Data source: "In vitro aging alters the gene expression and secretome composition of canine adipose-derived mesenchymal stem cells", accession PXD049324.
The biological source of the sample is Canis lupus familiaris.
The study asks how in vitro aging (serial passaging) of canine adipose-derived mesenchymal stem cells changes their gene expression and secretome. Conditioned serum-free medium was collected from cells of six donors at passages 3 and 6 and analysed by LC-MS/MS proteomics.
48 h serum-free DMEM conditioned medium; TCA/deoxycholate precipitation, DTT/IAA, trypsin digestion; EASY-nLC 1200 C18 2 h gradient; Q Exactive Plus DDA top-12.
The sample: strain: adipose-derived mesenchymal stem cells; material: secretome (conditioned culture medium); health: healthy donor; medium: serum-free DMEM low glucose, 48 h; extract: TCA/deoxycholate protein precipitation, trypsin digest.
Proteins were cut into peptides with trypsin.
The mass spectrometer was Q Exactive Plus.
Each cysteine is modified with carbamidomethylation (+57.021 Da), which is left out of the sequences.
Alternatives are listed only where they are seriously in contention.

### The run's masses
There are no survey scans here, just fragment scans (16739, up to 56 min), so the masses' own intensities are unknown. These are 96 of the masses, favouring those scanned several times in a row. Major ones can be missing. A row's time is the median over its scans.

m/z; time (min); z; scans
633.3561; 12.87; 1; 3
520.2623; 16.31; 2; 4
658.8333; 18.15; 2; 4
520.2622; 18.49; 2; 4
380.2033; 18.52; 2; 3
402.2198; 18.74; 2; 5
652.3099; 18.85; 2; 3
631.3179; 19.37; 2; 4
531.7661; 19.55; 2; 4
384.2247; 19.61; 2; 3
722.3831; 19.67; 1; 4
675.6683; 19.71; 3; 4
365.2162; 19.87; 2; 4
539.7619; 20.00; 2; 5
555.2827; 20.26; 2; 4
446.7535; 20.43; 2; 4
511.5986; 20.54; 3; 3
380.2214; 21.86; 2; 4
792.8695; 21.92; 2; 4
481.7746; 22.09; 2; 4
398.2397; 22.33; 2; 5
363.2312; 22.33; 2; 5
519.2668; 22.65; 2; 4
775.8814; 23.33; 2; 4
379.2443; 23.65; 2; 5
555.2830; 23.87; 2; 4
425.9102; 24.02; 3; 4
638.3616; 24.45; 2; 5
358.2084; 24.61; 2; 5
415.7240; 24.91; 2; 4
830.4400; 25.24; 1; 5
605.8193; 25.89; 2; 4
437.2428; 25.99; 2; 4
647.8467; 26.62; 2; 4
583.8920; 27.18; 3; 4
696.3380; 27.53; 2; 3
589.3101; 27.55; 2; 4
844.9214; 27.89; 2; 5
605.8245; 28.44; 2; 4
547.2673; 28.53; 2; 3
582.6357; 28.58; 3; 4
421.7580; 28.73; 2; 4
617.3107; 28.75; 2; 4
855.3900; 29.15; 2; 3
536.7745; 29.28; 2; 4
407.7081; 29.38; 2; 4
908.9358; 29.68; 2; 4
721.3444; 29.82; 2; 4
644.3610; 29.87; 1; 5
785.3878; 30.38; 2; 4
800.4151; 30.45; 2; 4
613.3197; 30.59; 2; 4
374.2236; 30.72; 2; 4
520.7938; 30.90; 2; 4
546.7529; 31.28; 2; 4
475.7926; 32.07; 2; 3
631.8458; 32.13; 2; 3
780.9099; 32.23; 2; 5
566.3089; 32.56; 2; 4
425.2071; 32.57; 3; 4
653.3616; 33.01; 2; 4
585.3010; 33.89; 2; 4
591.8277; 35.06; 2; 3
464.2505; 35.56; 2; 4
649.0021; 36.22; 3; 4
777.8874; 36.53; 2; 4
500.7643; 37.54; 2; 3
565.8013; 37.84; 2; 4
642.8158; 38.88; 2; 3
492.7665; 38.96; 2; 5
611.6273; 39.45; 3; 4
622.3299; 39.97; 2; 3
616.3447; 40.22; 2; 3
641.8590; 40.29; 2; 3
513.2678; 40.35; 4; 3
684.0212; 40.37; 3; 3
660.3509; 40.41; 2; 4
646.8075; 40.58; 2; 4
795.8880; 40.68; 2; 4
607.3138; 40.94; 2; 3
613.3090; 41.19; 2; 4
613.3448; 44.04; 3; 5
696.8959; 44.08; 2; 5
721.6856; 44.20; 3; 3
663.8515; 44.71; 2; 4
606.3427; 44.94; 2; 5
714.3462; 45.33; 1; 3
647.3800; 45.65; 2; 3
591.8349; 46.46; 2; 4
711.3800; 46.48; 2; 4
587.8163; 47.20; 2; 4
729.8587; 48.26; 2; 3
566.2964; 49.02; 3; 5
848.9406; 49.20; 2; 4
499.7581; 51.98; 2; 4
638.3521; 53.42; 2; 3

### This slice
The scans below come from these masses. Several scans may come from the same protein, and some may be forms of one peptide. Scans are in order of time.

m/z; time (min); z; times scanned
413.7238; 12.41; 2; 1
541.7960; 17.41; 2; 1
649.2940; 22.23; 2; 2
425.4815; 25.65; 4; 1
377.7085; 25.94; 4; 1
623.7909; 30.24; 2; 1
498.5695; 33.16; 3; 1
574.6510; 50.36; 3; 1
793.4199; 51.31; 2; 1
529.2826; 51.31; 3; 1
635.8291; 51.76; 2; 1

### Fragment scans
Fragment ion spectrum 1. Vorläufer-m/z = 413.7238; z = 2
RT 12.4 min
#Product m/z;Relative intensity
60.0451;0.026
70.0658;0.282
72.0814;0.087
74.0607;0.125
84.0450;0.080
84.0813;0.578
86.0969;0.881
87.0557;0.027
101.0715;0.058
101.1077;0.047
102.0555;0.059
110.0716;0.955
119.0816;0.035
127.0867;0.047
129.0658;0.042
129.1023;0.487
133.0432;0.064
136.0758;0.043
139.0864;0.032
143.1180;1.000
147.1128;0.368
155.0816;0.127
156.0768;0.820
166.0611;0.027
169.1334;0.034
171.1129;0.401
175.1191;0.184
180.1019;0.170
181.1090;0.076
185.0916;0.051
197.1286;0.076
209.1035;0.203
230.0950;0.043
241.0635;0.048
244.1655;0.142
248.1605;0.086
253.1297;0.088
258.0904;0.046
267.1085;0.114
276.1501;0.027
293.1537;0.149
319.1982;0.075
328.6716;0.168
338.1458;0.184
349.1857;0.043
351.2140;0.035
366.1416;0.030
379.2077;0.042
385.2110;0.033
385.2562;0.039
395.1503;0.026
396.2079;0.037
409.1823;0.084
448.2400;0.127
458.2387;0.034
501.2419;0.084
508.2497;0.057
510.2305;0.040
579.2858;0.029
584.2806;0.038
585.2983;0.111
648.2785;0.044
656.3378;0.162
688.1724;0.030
Rank 1: GLAHEATK [almost certain, 99%]
Source protein: Laminin subunit alpha-2 (LAMA2, A0A8I3RRA4)
Assignments:
* 74.0607 = imm. T
* 84.0450 = imm. E-H2O
* 84.0813 = imm. K-NH3
* 86.0969 = imm. L/I
* 101.1077 = imm. K
* 102.0555 = imm. E
* 110.0716 = imm. H
* 129.1023 = y1-H2O
* 143.1180 = a2
* 147.1128 = y1
* 171.1129 = b2
* 181.1090 = int AH-CO
* 209.1035 = int AH
* 248.1605 = y2
* 267.1085 = int HE
* 293.1537 = y5++
* 319.1982 = y3
* 328.6716 = y6++
* 338.1458 = int AHE
* 351.2140 = a4
* 379.2077 = b4
* 385.2110 = y7++
* 409.1823 = int AHEA
* 448.2400 = y4
* 508.2497 = b5
* 579.2858 = b6
* 585.2983 = y5
* 656.3378 = y6

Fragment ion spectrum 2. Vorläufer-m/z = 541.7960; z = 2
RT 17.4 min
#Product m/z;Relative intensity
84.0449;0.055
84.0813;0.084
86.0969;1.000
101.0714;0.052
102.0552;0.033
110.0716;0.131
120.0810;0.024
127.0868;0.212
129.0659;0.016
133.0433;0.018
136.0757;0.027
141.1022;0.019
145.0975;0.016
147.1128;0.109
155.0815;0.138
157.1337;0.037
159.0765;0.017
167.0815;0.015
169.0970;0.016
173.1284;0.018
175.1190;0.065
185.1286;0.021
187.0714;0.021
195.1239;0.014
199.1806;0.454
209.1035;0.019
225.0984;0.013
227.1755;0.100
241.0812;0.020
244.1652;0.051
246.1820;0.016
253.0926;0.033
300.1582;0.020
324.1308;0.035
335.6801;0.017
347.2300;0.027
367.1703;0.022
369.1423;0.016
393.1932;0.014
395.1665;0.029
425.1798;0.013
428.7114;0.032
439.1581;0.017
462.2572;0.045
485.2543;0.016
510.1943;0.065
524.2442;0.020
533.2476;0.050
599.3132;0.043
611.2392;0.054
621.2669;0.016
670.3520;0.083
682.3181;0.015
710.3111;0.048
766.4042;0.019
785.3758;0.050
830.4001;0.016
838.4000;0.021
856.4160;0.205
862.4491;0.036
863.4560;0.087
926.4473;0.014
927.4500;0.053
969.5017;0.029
Rank 1: IIADAHDTVK [almost certain, 99%]
Source protein: Laminin subunit alpha-2 (LAMA2, A0A8I3RRA4)
Assignments:
* 84.0813 = imm. K-NH3
* 86.0969 = imm. L/I
* 110.0716 = imm. H
* 147.1128 = y1
* 157.1337 = int IA-CO
* 159.0765 = int AD-CO
* 185.1286 = int IA
* 187.0714 = int AD
* 199.1806 = a2
* 209.1035 = int AH
* 225.0984 = int HD-CO
* 227.1755 = b2
* 246.1820 = y2
* 253.0926 = int HD
* 300.1582 = y5++
* 324.1308 = int DAH
* 335.6801 = y6++
* 347.2300 = y3
* 393.1932 = y7++
* 395.1665 = int ADAH
* 425.1798 = int AHDT
* 428.7114 = y8++
* 439.1581 = int DAHD
* 462.2572 = y4
* 485.2543 = y9++
* 599.3132 = y5
* 670.3520 = y6
* 785.3758 = y7
* 838.4000 = y8-H2O
* 856.4160 = y8
* 969.5017 = y9

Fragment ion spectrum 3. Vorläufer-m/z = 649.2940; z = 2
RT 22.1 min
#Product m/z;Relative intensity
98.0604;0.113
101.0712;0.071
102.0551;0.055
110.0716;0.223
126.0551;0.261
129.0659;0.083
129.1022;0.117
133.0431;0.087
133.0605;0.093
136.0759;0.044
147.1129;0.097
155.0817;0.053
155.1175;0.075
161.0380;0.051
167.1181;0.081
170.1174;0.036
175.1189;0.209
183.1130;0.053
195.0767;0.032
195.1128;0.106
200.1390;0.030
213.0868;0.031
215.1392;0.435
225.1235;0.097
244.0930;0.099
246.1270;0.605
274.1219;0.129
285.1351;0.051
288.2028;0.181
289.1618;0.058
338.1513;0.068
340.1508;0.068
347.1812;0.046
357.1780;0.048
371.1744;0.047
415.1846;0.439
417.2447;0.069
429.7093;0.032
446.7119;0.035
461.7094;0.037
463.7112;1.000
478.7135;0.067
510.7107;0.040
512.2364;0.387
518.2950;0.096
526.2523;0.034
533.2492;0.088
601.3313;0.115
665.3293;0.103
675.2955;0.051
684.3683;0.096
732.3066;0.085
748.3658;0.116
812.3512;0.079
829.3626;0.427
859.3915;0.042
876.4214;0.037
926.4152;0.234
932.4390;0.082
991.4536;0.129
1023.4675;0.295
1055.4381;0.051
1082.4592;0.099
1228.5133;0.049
Rank 1: EIDQM(+15.99)M(+15.99)TELR [highly likely, 95%]
Source protein: Laminin subunit alpha-2 (LAMA2, A0A8I3RRA4)
Assignments:
* 101.0712 = imm. Q
* 102.0551 = a1
* 175.1189 = y1
* 215.1392 = a2
* 225.1235 = b2-H2O
* 288.2028 = y2
* 340.1508 = b3-H2O
* 417.2447 = y3
* 461.7094 = y7-H2O++
* 518.2950 = y4
* 601.3313 = y5-CH4SO
* 665.3293 = y5
* 748.3658 = y6-CH4SO
* 876.4214 = y7-CH4SO
* 991.4536 = y8-CH4SO
* 1055.4381 = y8
Probably co-isolated: CLPPPGPCEGGR [z=2] - b2 274.1219, y3 289.1618, b3 371.1744, y7 732.3066, y8 829.3626, y9 926.4152, y10 1023.4675

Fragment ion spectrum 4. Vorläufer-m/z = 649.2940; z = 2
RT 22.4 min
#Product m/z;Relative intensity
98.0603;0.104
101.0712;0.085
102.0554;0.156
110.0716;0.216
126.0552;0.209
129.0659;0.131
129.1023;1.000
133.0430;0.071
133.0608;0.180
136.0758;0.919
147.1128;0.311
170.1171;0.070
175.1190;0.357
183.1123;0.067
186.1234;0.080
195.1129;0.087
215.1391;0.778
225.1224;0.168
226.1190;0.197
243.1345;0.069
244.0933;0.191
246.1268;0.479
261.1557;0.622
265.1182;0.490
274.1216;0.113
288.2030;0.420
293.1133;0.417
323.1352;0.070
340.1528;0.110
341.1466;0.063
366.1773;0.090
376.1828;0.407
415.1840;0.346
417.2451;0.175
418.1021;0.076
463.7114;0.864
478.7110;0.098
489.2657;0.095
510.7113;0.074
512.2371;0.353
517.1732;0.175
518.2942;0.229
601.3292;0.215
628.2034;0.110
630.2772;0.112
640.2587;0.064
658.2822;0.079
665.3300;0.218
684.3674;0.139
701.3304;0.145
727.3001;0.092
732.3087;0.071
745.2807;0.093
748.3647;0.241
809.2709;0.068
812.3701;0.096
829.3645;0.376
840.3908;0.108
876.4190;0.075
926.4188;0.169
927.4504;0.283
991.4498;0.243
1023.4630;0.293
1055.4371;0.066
The same precursor as scan 3 and at about the same time. Shared peaks include that scan's y1, y2, y3, y4 and y5.
Rank 1: EIDQM(+15.99)M(+15.99)TELR [almost certain, 99%]
Source protein: Laminin subunit alpha-2 (LAMA2, A0A8I3RRA4)
Assignments:
* 101.0712 = imm. Q
* 102.0554 = a1
* 175.1190 = y1
* 215.1391 = a2
* 225.1224 = b2-H2O
* 243.1345 = b2
* 288.2030 = y2
* 340.1528 = b3-H2O
* 417.2451 = y3
* 518.2942 = y4
* 601.3292 = y5-CH4SO
* 665.3300 = y5
* 748.3647 = y6-CH4SO
* 812.3701 = y6
* 876.4190 = y7-CH4SO
* 991.4498 = y8-CH4SO

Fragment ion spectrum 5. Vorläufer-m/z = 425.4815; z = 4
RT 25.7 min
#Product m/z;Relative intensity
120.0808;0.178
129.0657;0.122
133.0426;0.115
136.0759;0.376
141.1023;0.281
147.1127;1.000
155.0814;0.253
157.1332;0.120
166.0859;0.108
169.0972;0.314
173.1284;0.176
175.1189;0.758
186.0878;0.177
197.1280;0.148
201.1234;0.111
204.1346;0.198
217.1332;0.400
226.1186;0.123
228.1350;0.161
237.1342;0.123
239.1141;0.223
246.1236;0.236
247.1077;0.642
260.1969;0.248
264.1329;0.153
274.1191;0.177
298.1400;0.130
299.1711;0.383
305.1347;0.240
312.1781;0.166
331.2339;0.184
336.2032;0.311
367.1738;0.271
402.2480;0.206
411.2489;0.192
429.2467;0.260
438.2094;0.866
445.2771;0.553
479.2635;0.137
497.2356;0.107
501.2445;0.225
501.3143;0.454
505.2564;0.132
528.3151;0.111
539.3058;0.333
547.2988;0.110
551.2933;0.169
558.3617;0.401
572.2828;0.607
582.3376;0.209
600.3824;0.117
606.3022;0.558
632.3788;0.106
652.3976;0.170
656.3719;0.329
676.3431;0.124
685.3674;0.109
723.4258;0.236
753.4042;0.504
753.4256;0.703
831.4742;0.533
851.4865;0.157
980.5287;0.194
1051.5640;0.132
Rank 1: HTQALPAEQAIQVHR [almost certain, 99%]
Source protein: Laminin subunit alpha-2 (LAMA2, A0A8I3RRA4)
Assignments:
* 175.1189 = y1
* 239.1141 = b2
* 298.1400 = int PAE
* 312.1781 = y2
* 367.1738 = b3
* 411.2489 = y3
* 438.2094 = b4
* 497.2356 = int PAEQA
* 539.3058 = y4
* 551.2933 = b5
* 685.3674 = b13-H2O++
* 723.4258 = y6
* 851.4865 = y7
* 980.5287 = y8
* 1051.5640 = y9
Probably co-isolated: HVVPNEVVVQR [z=3] - b2 237.1342, b3 336.2032, y3 402.2480, y4 501.3143, b5 547.2988, y5 600.3824, b6 676.3431

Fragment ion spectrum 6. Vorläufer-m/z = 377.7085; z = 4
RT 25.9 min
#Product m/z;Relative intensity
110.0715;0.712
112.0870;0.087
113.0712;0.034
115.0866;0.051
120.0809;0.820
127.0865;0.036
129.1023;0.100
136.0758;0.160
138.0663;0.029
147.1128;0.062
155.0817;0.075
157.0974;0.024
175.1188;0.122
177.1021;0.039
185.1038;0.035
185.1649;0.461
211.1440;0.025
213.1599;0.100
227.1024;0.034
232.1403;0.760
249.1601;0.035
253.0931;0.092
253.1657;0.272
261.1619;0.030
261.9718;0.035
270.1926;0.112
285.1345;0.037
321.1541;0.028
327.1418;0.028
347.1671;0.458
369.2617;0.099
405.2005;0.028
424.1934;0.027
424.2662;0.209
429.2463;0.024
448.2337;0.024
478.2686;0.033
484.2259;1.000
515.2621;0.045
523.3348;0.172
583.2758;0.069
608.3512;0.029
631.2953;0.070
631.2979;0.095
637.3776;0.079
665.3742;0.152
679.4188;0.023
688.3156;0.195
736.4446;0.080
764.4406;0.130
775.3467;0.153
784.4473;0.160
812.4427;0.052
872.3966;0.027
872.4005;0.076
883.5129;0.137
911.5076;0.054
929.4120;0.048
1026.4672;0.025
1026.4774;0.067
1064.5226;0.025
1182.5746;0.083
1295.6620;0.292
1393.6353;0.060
Rank 1: IVIRPGPSGFHDGR [almost certain, 99%]
Source protein: Laminin subunit alpha-2 (LAMA2, A0A8I3RRA4)
Assignments:
* 110.0715 = imm. H
* 112.0870 = imm. R-NH3
* 120.0809 = imm. F
* 127.0865 = int PG-CO
* 155.0817 = int PG
* 175.1188 = y1
* 185.1649 = a2
* 213.1599 = b2
* 232.1403 = y2
* 253.0931 = int HD
* 270.1926 = int IR
* 285.1345 = int FH
* 347.1671 = y3
* 369.2617 = int VIR
* 424.2662 = int IRPG
* 484.2259 = y4
* 583.2758 = y11-NH3++
* 631.2953 = y5
* 688.3156 = y6
* 775.3467 = y7
* 872.4005 = y8
* 1026.4774 = y10
* 1182.5746 = y11
* 1295.6620 = y12

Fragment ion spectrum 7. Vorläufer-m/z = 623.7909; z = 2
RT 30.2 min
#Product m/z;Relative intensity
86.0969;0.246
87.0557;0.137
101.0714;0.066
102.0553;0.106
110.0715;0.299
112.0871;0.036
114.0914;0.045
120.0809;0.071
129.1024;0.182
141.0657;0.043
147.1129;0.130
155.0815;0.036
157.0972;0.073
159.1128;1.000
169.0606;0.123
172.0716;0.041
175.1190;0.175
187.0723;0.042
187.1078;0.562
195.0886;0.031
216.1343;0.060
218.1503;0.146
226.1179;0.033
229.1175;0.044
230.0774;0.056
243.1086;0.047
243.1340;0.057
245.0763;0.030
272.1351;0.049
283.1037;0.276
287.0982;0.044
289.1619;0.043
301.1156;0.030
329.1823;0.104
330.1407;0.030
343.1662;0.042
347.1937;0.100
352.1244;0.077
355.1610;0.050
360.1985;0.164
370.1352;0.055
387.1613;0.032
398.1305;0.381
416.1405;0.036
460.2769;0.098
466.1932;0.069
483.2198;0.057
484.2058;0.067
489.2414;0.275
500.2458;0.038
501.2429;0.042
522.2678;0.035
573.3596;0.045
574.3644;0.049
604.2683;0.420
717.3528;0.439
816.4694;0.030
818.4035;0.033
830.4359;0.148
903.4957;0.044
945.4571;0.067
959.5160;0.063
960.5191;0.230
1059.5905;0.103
Rank 1: EGNDLLDEANR with an M+1 precursor [almost certain, 99%]
Source protein: Laminin subunit alpha-2 (LAMA2, A0A8I3RRA4)
Assignments:
* 86.0969 = imm. L/I
* 87.0557 = imm. N
* 102.0553 = a1
* 112.0871 = imm. R-NH3
* 169.0606 = b2-H2O
* 175.1190 = y1
* 187.0723 = b2
* 272.1351 = y2-NH3
* 283.1037 = b3-H2O
* 287.0982 = int GND
* 289.1619 = y2
* 301.1156 = b3
* 360.1985 = y3
* 398.1305 = b4-H2O
* 416.1405 = b4
* 489.2414 = y4
* 604.2683 = y5
* 717.3528 = y6
* 830.4359 = y7
* 945.4571 = y8

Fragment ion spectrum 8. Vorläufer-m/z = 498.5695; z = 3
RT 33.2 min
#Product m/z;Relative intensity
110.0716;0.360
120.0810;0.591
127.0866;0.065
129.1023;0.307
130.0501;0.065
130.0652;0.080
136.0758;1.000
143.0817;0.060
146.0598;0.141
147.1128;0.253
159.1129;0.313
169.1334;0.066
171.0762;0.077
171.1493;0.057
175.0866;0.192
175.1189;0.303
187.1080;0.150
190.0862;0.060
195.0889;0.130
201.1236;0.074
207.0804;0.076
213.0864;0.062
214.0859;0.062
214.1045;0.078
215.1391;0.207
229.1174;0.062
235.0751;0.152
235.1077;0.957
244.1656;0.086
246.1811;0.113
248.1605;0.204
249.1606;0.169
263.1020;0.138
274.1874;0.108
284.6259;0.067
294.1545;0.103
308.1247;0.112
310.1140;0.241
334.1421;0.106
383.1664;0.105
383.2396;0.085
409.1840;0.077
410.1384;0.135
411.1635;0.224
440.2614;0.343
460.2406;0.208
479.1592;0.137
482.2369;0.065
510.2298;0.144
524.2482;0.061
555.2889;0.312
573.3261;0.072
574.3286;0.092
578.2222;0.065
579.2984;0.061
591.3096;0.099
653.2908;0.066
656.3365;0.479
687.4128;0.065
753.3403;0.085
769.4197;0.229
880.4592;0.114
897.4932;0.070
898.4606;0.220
Rank 1: DFM(+15.99)SVELTDGHVK [almost certain, 99%]
Source protein: Laminin subunit alpha-2 (LAMA2, A0A8I3RRA4)
Assignments:
* 110.0716 = imm. H
* 120.0810 = imm. F
* 129.1023 = y1-H2O
* 147.1128 = y1
* 159.1129 = int SV-CO
* 187.1080 = int SV
* 195.0889 = int GH
* 201.1236 = int VE-CO
* 207.0804 = int M(+15.99)S-CO
* 215.1391 = int LT
* 229.1174 = int VE
* 235.0751 = int M(+15.99)S
* 235.1077 = a2
* 246.1811 = y2
* 263.1020 = b2
* 294.1545 = int GHV
* 310.1140 = int DGH
* 334.1421 = int M(+15.99)SV
* 383.2396 = y3
* 409.1840 = int DGHV
* 410.1384 = b3
* 411.1635 = int TDGH
* 440.2614 = y4
* 479.1592 = b4-H2O
* 555.2889 = y5
* 578.2222 = b5-H2O
* 656.3365 = y6
* 769.4197 = y7
* 880.4592 = y8-H2O
* 898.4606 = y8

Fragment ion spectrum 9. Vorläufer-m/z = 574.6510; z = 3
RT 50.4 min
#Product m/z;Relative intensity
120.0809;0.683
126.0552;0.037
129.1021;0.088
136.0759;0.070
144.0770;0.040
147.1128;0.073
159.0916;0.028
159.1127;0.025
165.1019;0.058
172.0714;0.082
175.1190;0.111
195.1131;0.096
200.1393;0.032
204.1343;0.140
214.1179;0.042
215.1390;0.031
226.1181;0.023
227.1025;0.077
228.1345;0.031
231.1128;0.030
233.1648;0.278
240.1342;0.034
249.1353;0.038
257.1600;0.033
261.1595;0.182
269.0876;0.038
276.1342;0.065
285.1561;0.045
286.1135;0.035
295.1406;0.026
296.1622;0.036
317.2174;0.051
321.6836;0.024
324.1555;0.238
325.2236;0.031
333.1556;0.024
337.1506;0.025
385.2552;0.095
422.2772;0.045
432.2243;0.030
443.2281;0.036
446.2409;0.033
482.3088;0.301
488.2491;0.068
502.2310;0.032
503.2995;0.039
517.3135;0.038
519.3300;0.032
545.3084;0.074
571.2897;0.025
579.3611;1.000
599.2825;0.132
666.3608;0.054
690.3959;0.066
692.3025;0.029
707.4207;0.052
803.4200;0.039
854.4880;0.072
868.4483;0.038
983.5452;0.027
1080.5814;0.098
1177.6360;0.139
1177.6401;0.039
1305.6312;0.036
Rank 1: LFVGGAPPEFQPPPLR [almost certain, 99%]
Source protein: Laminin subunit alpha-2 (LAMA2, A0A8I3RRA4)
Assignments:
* 120.0809 = imm. F
* 175.1190 = y1
* 195.1131 = int PP
* 214.1179 = int VGG
* 226.1181 = int QP
* 227.1025 = int PE
* 233.1648 = a2
* 261.1595 = b2
* 276.1342 = int FQ
* 285.1561 = int VGGA
* 324.1555 = int PPE
* 385.2552 = y3
* 482.3088 = y4
* 502.2310 = int PEFQ
* 517.3135 = a6
* 545.3084 = b6
* 579.3611 = y5
* 599.2825 = int PPEFQ
* 690.3959 = y6-NH3
* 707.4207 = y6
* 854.4880 = y7
* 868.4483 = b9
* 1080.5814 = y9
* 1177.6360 = y10
Probably co-isolated: NGNLQYDLHYWLGK [z=3] - y1 147.1128, b2 172.0714, y2 204.1343, b3 286.1135, y3 317.2174, y4 503.2995, y5 666.3608, y6 803.4200

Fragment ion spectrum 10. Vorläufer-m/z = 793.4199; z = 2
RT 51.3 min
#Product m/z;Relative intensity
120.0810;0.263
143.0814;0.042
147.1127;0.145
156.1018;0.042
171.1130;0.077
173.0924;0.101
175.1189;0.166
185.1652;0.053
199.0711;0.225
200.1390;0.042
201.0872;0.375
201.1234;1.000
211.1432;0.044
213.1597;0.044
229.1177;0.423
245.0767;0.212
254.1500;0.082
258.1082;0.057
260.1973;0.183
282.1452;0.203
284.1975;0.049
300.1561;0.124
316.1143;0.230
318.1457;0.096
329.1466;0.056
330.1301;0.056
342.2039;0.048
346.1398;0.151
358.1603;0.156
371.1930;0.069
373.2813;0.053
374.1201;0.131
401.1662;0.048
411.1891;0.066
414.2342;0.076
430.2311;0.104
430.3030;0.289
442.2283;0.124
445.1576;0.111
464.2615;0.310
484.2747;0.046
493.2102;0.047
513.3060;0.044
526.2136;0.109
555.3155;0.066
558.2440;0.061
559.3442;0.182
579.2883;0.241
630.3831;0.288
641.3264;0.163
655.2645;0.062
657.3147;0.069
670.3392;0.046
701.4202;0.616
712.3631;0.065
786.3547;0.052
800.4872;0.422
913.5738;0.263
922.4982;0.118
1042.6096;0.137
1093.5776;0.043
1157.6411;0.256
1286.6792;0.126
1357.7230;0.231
Rank 1: EVAEDELVAAEGLLK [almost certain, 99%]
Source protein: Laminin subunit alpha-2 (LAMA2, A0A8I3RRA4)
Assignments:
* 143.0814 = int AA
* 147.1127 = y1
* 171.1130 = int VA
* 173.0924 = int AE-CO
* 185.1652 = int LV-CO
* 201.0872 = int AE
* 201.1234 = a2
* 213.1597 = int LV
* 229.1177 = b2
* 245.0767 = int ED
* 258.1082 = int AEG
* 260.1973 = y2
* 282.1452 = b3-H2O
* 284.1975 = int LVA
* 300.1561 = b3
* 316.1143 = int AED
* 329.1466 = int AAEG
* 342.2039 = int ELV
* 358.1603 = int DEL
* 371.1930 = int VAAE
* 373.2813 = y3
* 374.1201 = int EDE
* 411.1891 = b4-H2O
* 430.3030 = y4
* 445.1576 = int AEDE
* 526.2136 = b5-H2O
* 559.3442 = y5
* 630.3831 = y6
* 655.2645 = b6-H2O
* 701.4202 = y7
* 786.3547 = b7
* 800.4872 = y8
* 913.5738 = y9
* 1042.6096 = y10
* 1157.6411 = y11
* 1286.6792 = y12
* 1357.7230 = y13

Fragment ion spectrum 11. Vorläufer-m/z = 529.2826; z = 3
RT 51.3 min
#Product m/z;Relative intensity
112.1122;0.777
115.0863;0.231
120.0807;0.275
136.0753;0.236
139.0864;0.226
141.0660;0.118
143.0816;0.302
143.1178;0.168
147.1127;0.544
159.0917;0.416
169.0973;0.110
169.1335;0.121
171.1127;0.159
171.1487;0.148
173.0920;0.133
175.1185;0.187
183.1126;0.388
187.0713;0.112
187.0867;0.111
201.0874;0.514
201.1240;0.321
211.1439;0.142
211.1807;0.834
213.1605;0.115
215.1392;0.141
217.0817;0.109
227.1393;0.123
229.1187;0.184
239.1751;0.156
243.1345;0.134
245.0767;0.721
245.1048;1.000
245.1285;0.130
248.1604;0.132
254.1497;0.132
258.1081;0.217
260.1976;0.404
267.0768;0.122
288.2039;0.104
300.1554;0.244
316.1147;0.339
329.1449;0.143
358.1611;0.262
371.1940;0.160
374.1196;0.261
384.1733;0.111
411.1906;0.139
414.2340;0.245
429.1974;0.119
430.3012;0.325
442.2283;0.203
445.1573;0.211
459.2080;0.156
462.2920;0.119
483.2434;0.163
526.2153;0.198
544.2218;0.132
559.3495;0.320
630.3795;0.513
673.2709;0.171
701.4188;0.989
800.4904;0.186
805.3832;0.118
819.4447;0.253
The same neutral mass as scan 10, in a different charge state and at about the same time. Shared peaks include that scan's b3, y1, y2, y4, y5, y6, y7 and y8.
Rank 1: EVAEDELVAAEGLLK [almost certain, 99%]
Source protein: Laminin subunit alpha-2 (LAMA2, A0A8I3RRA4)
Assignments:
* 147.1127 = y1
* 201.1240 = a2
* 229.1187 = b2
* 258.1081 = int AEG
* 260.1976 = y2
* 300.1554 = b3
* 316.1147 = int AED
* 329.1449 = int AAEG
* 358.1611 = int DEL
* 371.1940 = int VAAE
* 374.1196 = int EDE
* 411.1906 = b4-H2O
* 429.1974 = b4
* 430.3012 = y4
* 445.1573 = int AEDE
* 526.2153 = b5-H2O
* 544.2218 = b5
* 559.3495 = y5
* 630.3795 = y6
* 673.2709 = b6
* 701.4188 = y7
* 800.4904 = y8

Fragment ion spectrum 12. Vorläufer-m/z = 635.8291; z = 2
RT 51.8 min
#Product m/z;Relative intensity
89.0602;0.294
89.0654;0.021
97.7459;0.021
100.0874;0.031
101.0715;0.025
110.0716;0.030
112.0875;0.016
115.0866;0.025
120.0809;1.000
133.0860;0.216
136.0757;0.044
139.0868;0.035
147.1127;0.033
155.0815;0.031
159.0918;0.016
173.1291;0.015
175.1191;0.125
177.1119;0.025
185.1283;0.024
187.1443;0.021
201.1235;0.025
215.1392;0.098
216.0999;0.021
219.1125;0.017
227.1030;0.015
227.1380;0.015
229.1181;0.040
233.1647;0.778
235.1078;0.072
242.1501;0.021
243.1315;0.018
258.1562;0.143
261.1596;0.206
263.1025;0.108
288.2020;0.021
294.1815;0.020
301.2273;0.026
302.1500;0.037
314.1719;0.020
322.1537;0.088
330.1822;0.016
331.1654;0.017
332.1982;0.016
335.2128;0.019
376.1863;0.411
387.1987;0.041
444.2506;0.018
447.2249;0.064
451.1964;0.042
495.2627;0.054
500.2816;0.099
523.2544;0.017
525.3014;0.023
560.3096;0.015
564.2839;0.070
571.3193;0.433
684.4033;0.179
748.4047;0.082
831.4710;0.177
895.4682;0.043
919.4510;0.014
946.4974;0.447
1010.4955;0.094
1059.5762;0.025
Rank 1: FIDFLAIEM(+15.99)R [almost certain, 99%]
Source protein: Laminin subunit alpha-2 (LAMA2, A0A8I3RRA4)
Assignments:
* 112.0875 = imm. R-NH3
* 120.0809 = imm. F
* 175.1191 = y1
* 185.1283 = int LA
* 201.1235 = int ID-CO
* 215.1392 = int IE-CO
* 229.1181 = int ID
* 233.1647 = a2
* 235.1078 = int DF-CO
* 243.1315 = int IE
* 258.1562 = y2-CH4SO
* 261.1596 = b2
* 263.1025 = int DF
* 314.1719 = int AIE
* 322.1537 = y2
* 332.1982 = int FLA
* 376.1863 = b3
* 387.1987 = y3-CH4SO
* 447.2249 = int DFLA
* 451.1964 = y3
* 495.2627 = a4
* 500.2816 = y4-CH4SO
* 523.2544 = b4
* 564.2839 = y4
* 571.3193 = y5-CH4SO
* 684.4033 = y6-CH4SO
* 748.4047 = y6
* 831.4710 = y7-CH4SO
* 895.4682 = y7
* 946.4974 = y8-CH4SO
* 1010.4955 = y8
* 1059.5762 = y9-CH4SO

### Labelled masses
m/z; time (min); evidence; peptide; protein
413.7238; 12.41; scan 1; GLAHEATK; LAMA2
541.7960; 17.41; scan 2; IIADAHDTVK; LAMA2
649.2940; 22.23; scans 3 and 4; EIDQM(+15.99)M(+15.99)TELR; LAMA2
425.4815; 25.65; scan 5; HTQALPAEQAIQVHR; LAMA2
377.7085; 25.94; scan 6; IVIRPGPSGFHDGR; LAMA2
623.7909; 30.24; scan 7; EGNDLLDEANR with an M+1 precursor; LAMA2
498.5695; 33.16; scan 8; DFM(+15.99)SVELTDGHVK; LAMA2
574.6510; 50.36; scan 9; LFVGGAPPEFQPPPLR; LAMA2
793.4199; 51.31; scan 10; EVAEDELVAAEGLLK; LAMA2
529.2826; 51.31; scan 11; EVAEDELVAAEGLLK; LAMA2
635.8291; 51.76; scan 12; FIDFLAIEM(+15.99)R; LAMA2

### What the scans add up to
- Scans 1, 2, 3, 4, 5, 6, 7, 8, 9, 10, 11 and 12: 10 peptides of Laminin subunit alpha-2 (LAMA2, A0A8I3RRA4). These scans cover residues 1717-1726, 1735-1749, 1831-1841, 1944-1951, 2088-2097, 2188-2197, 2384-2396, 2606-2619 and 2642-2672 of its 3119 residues.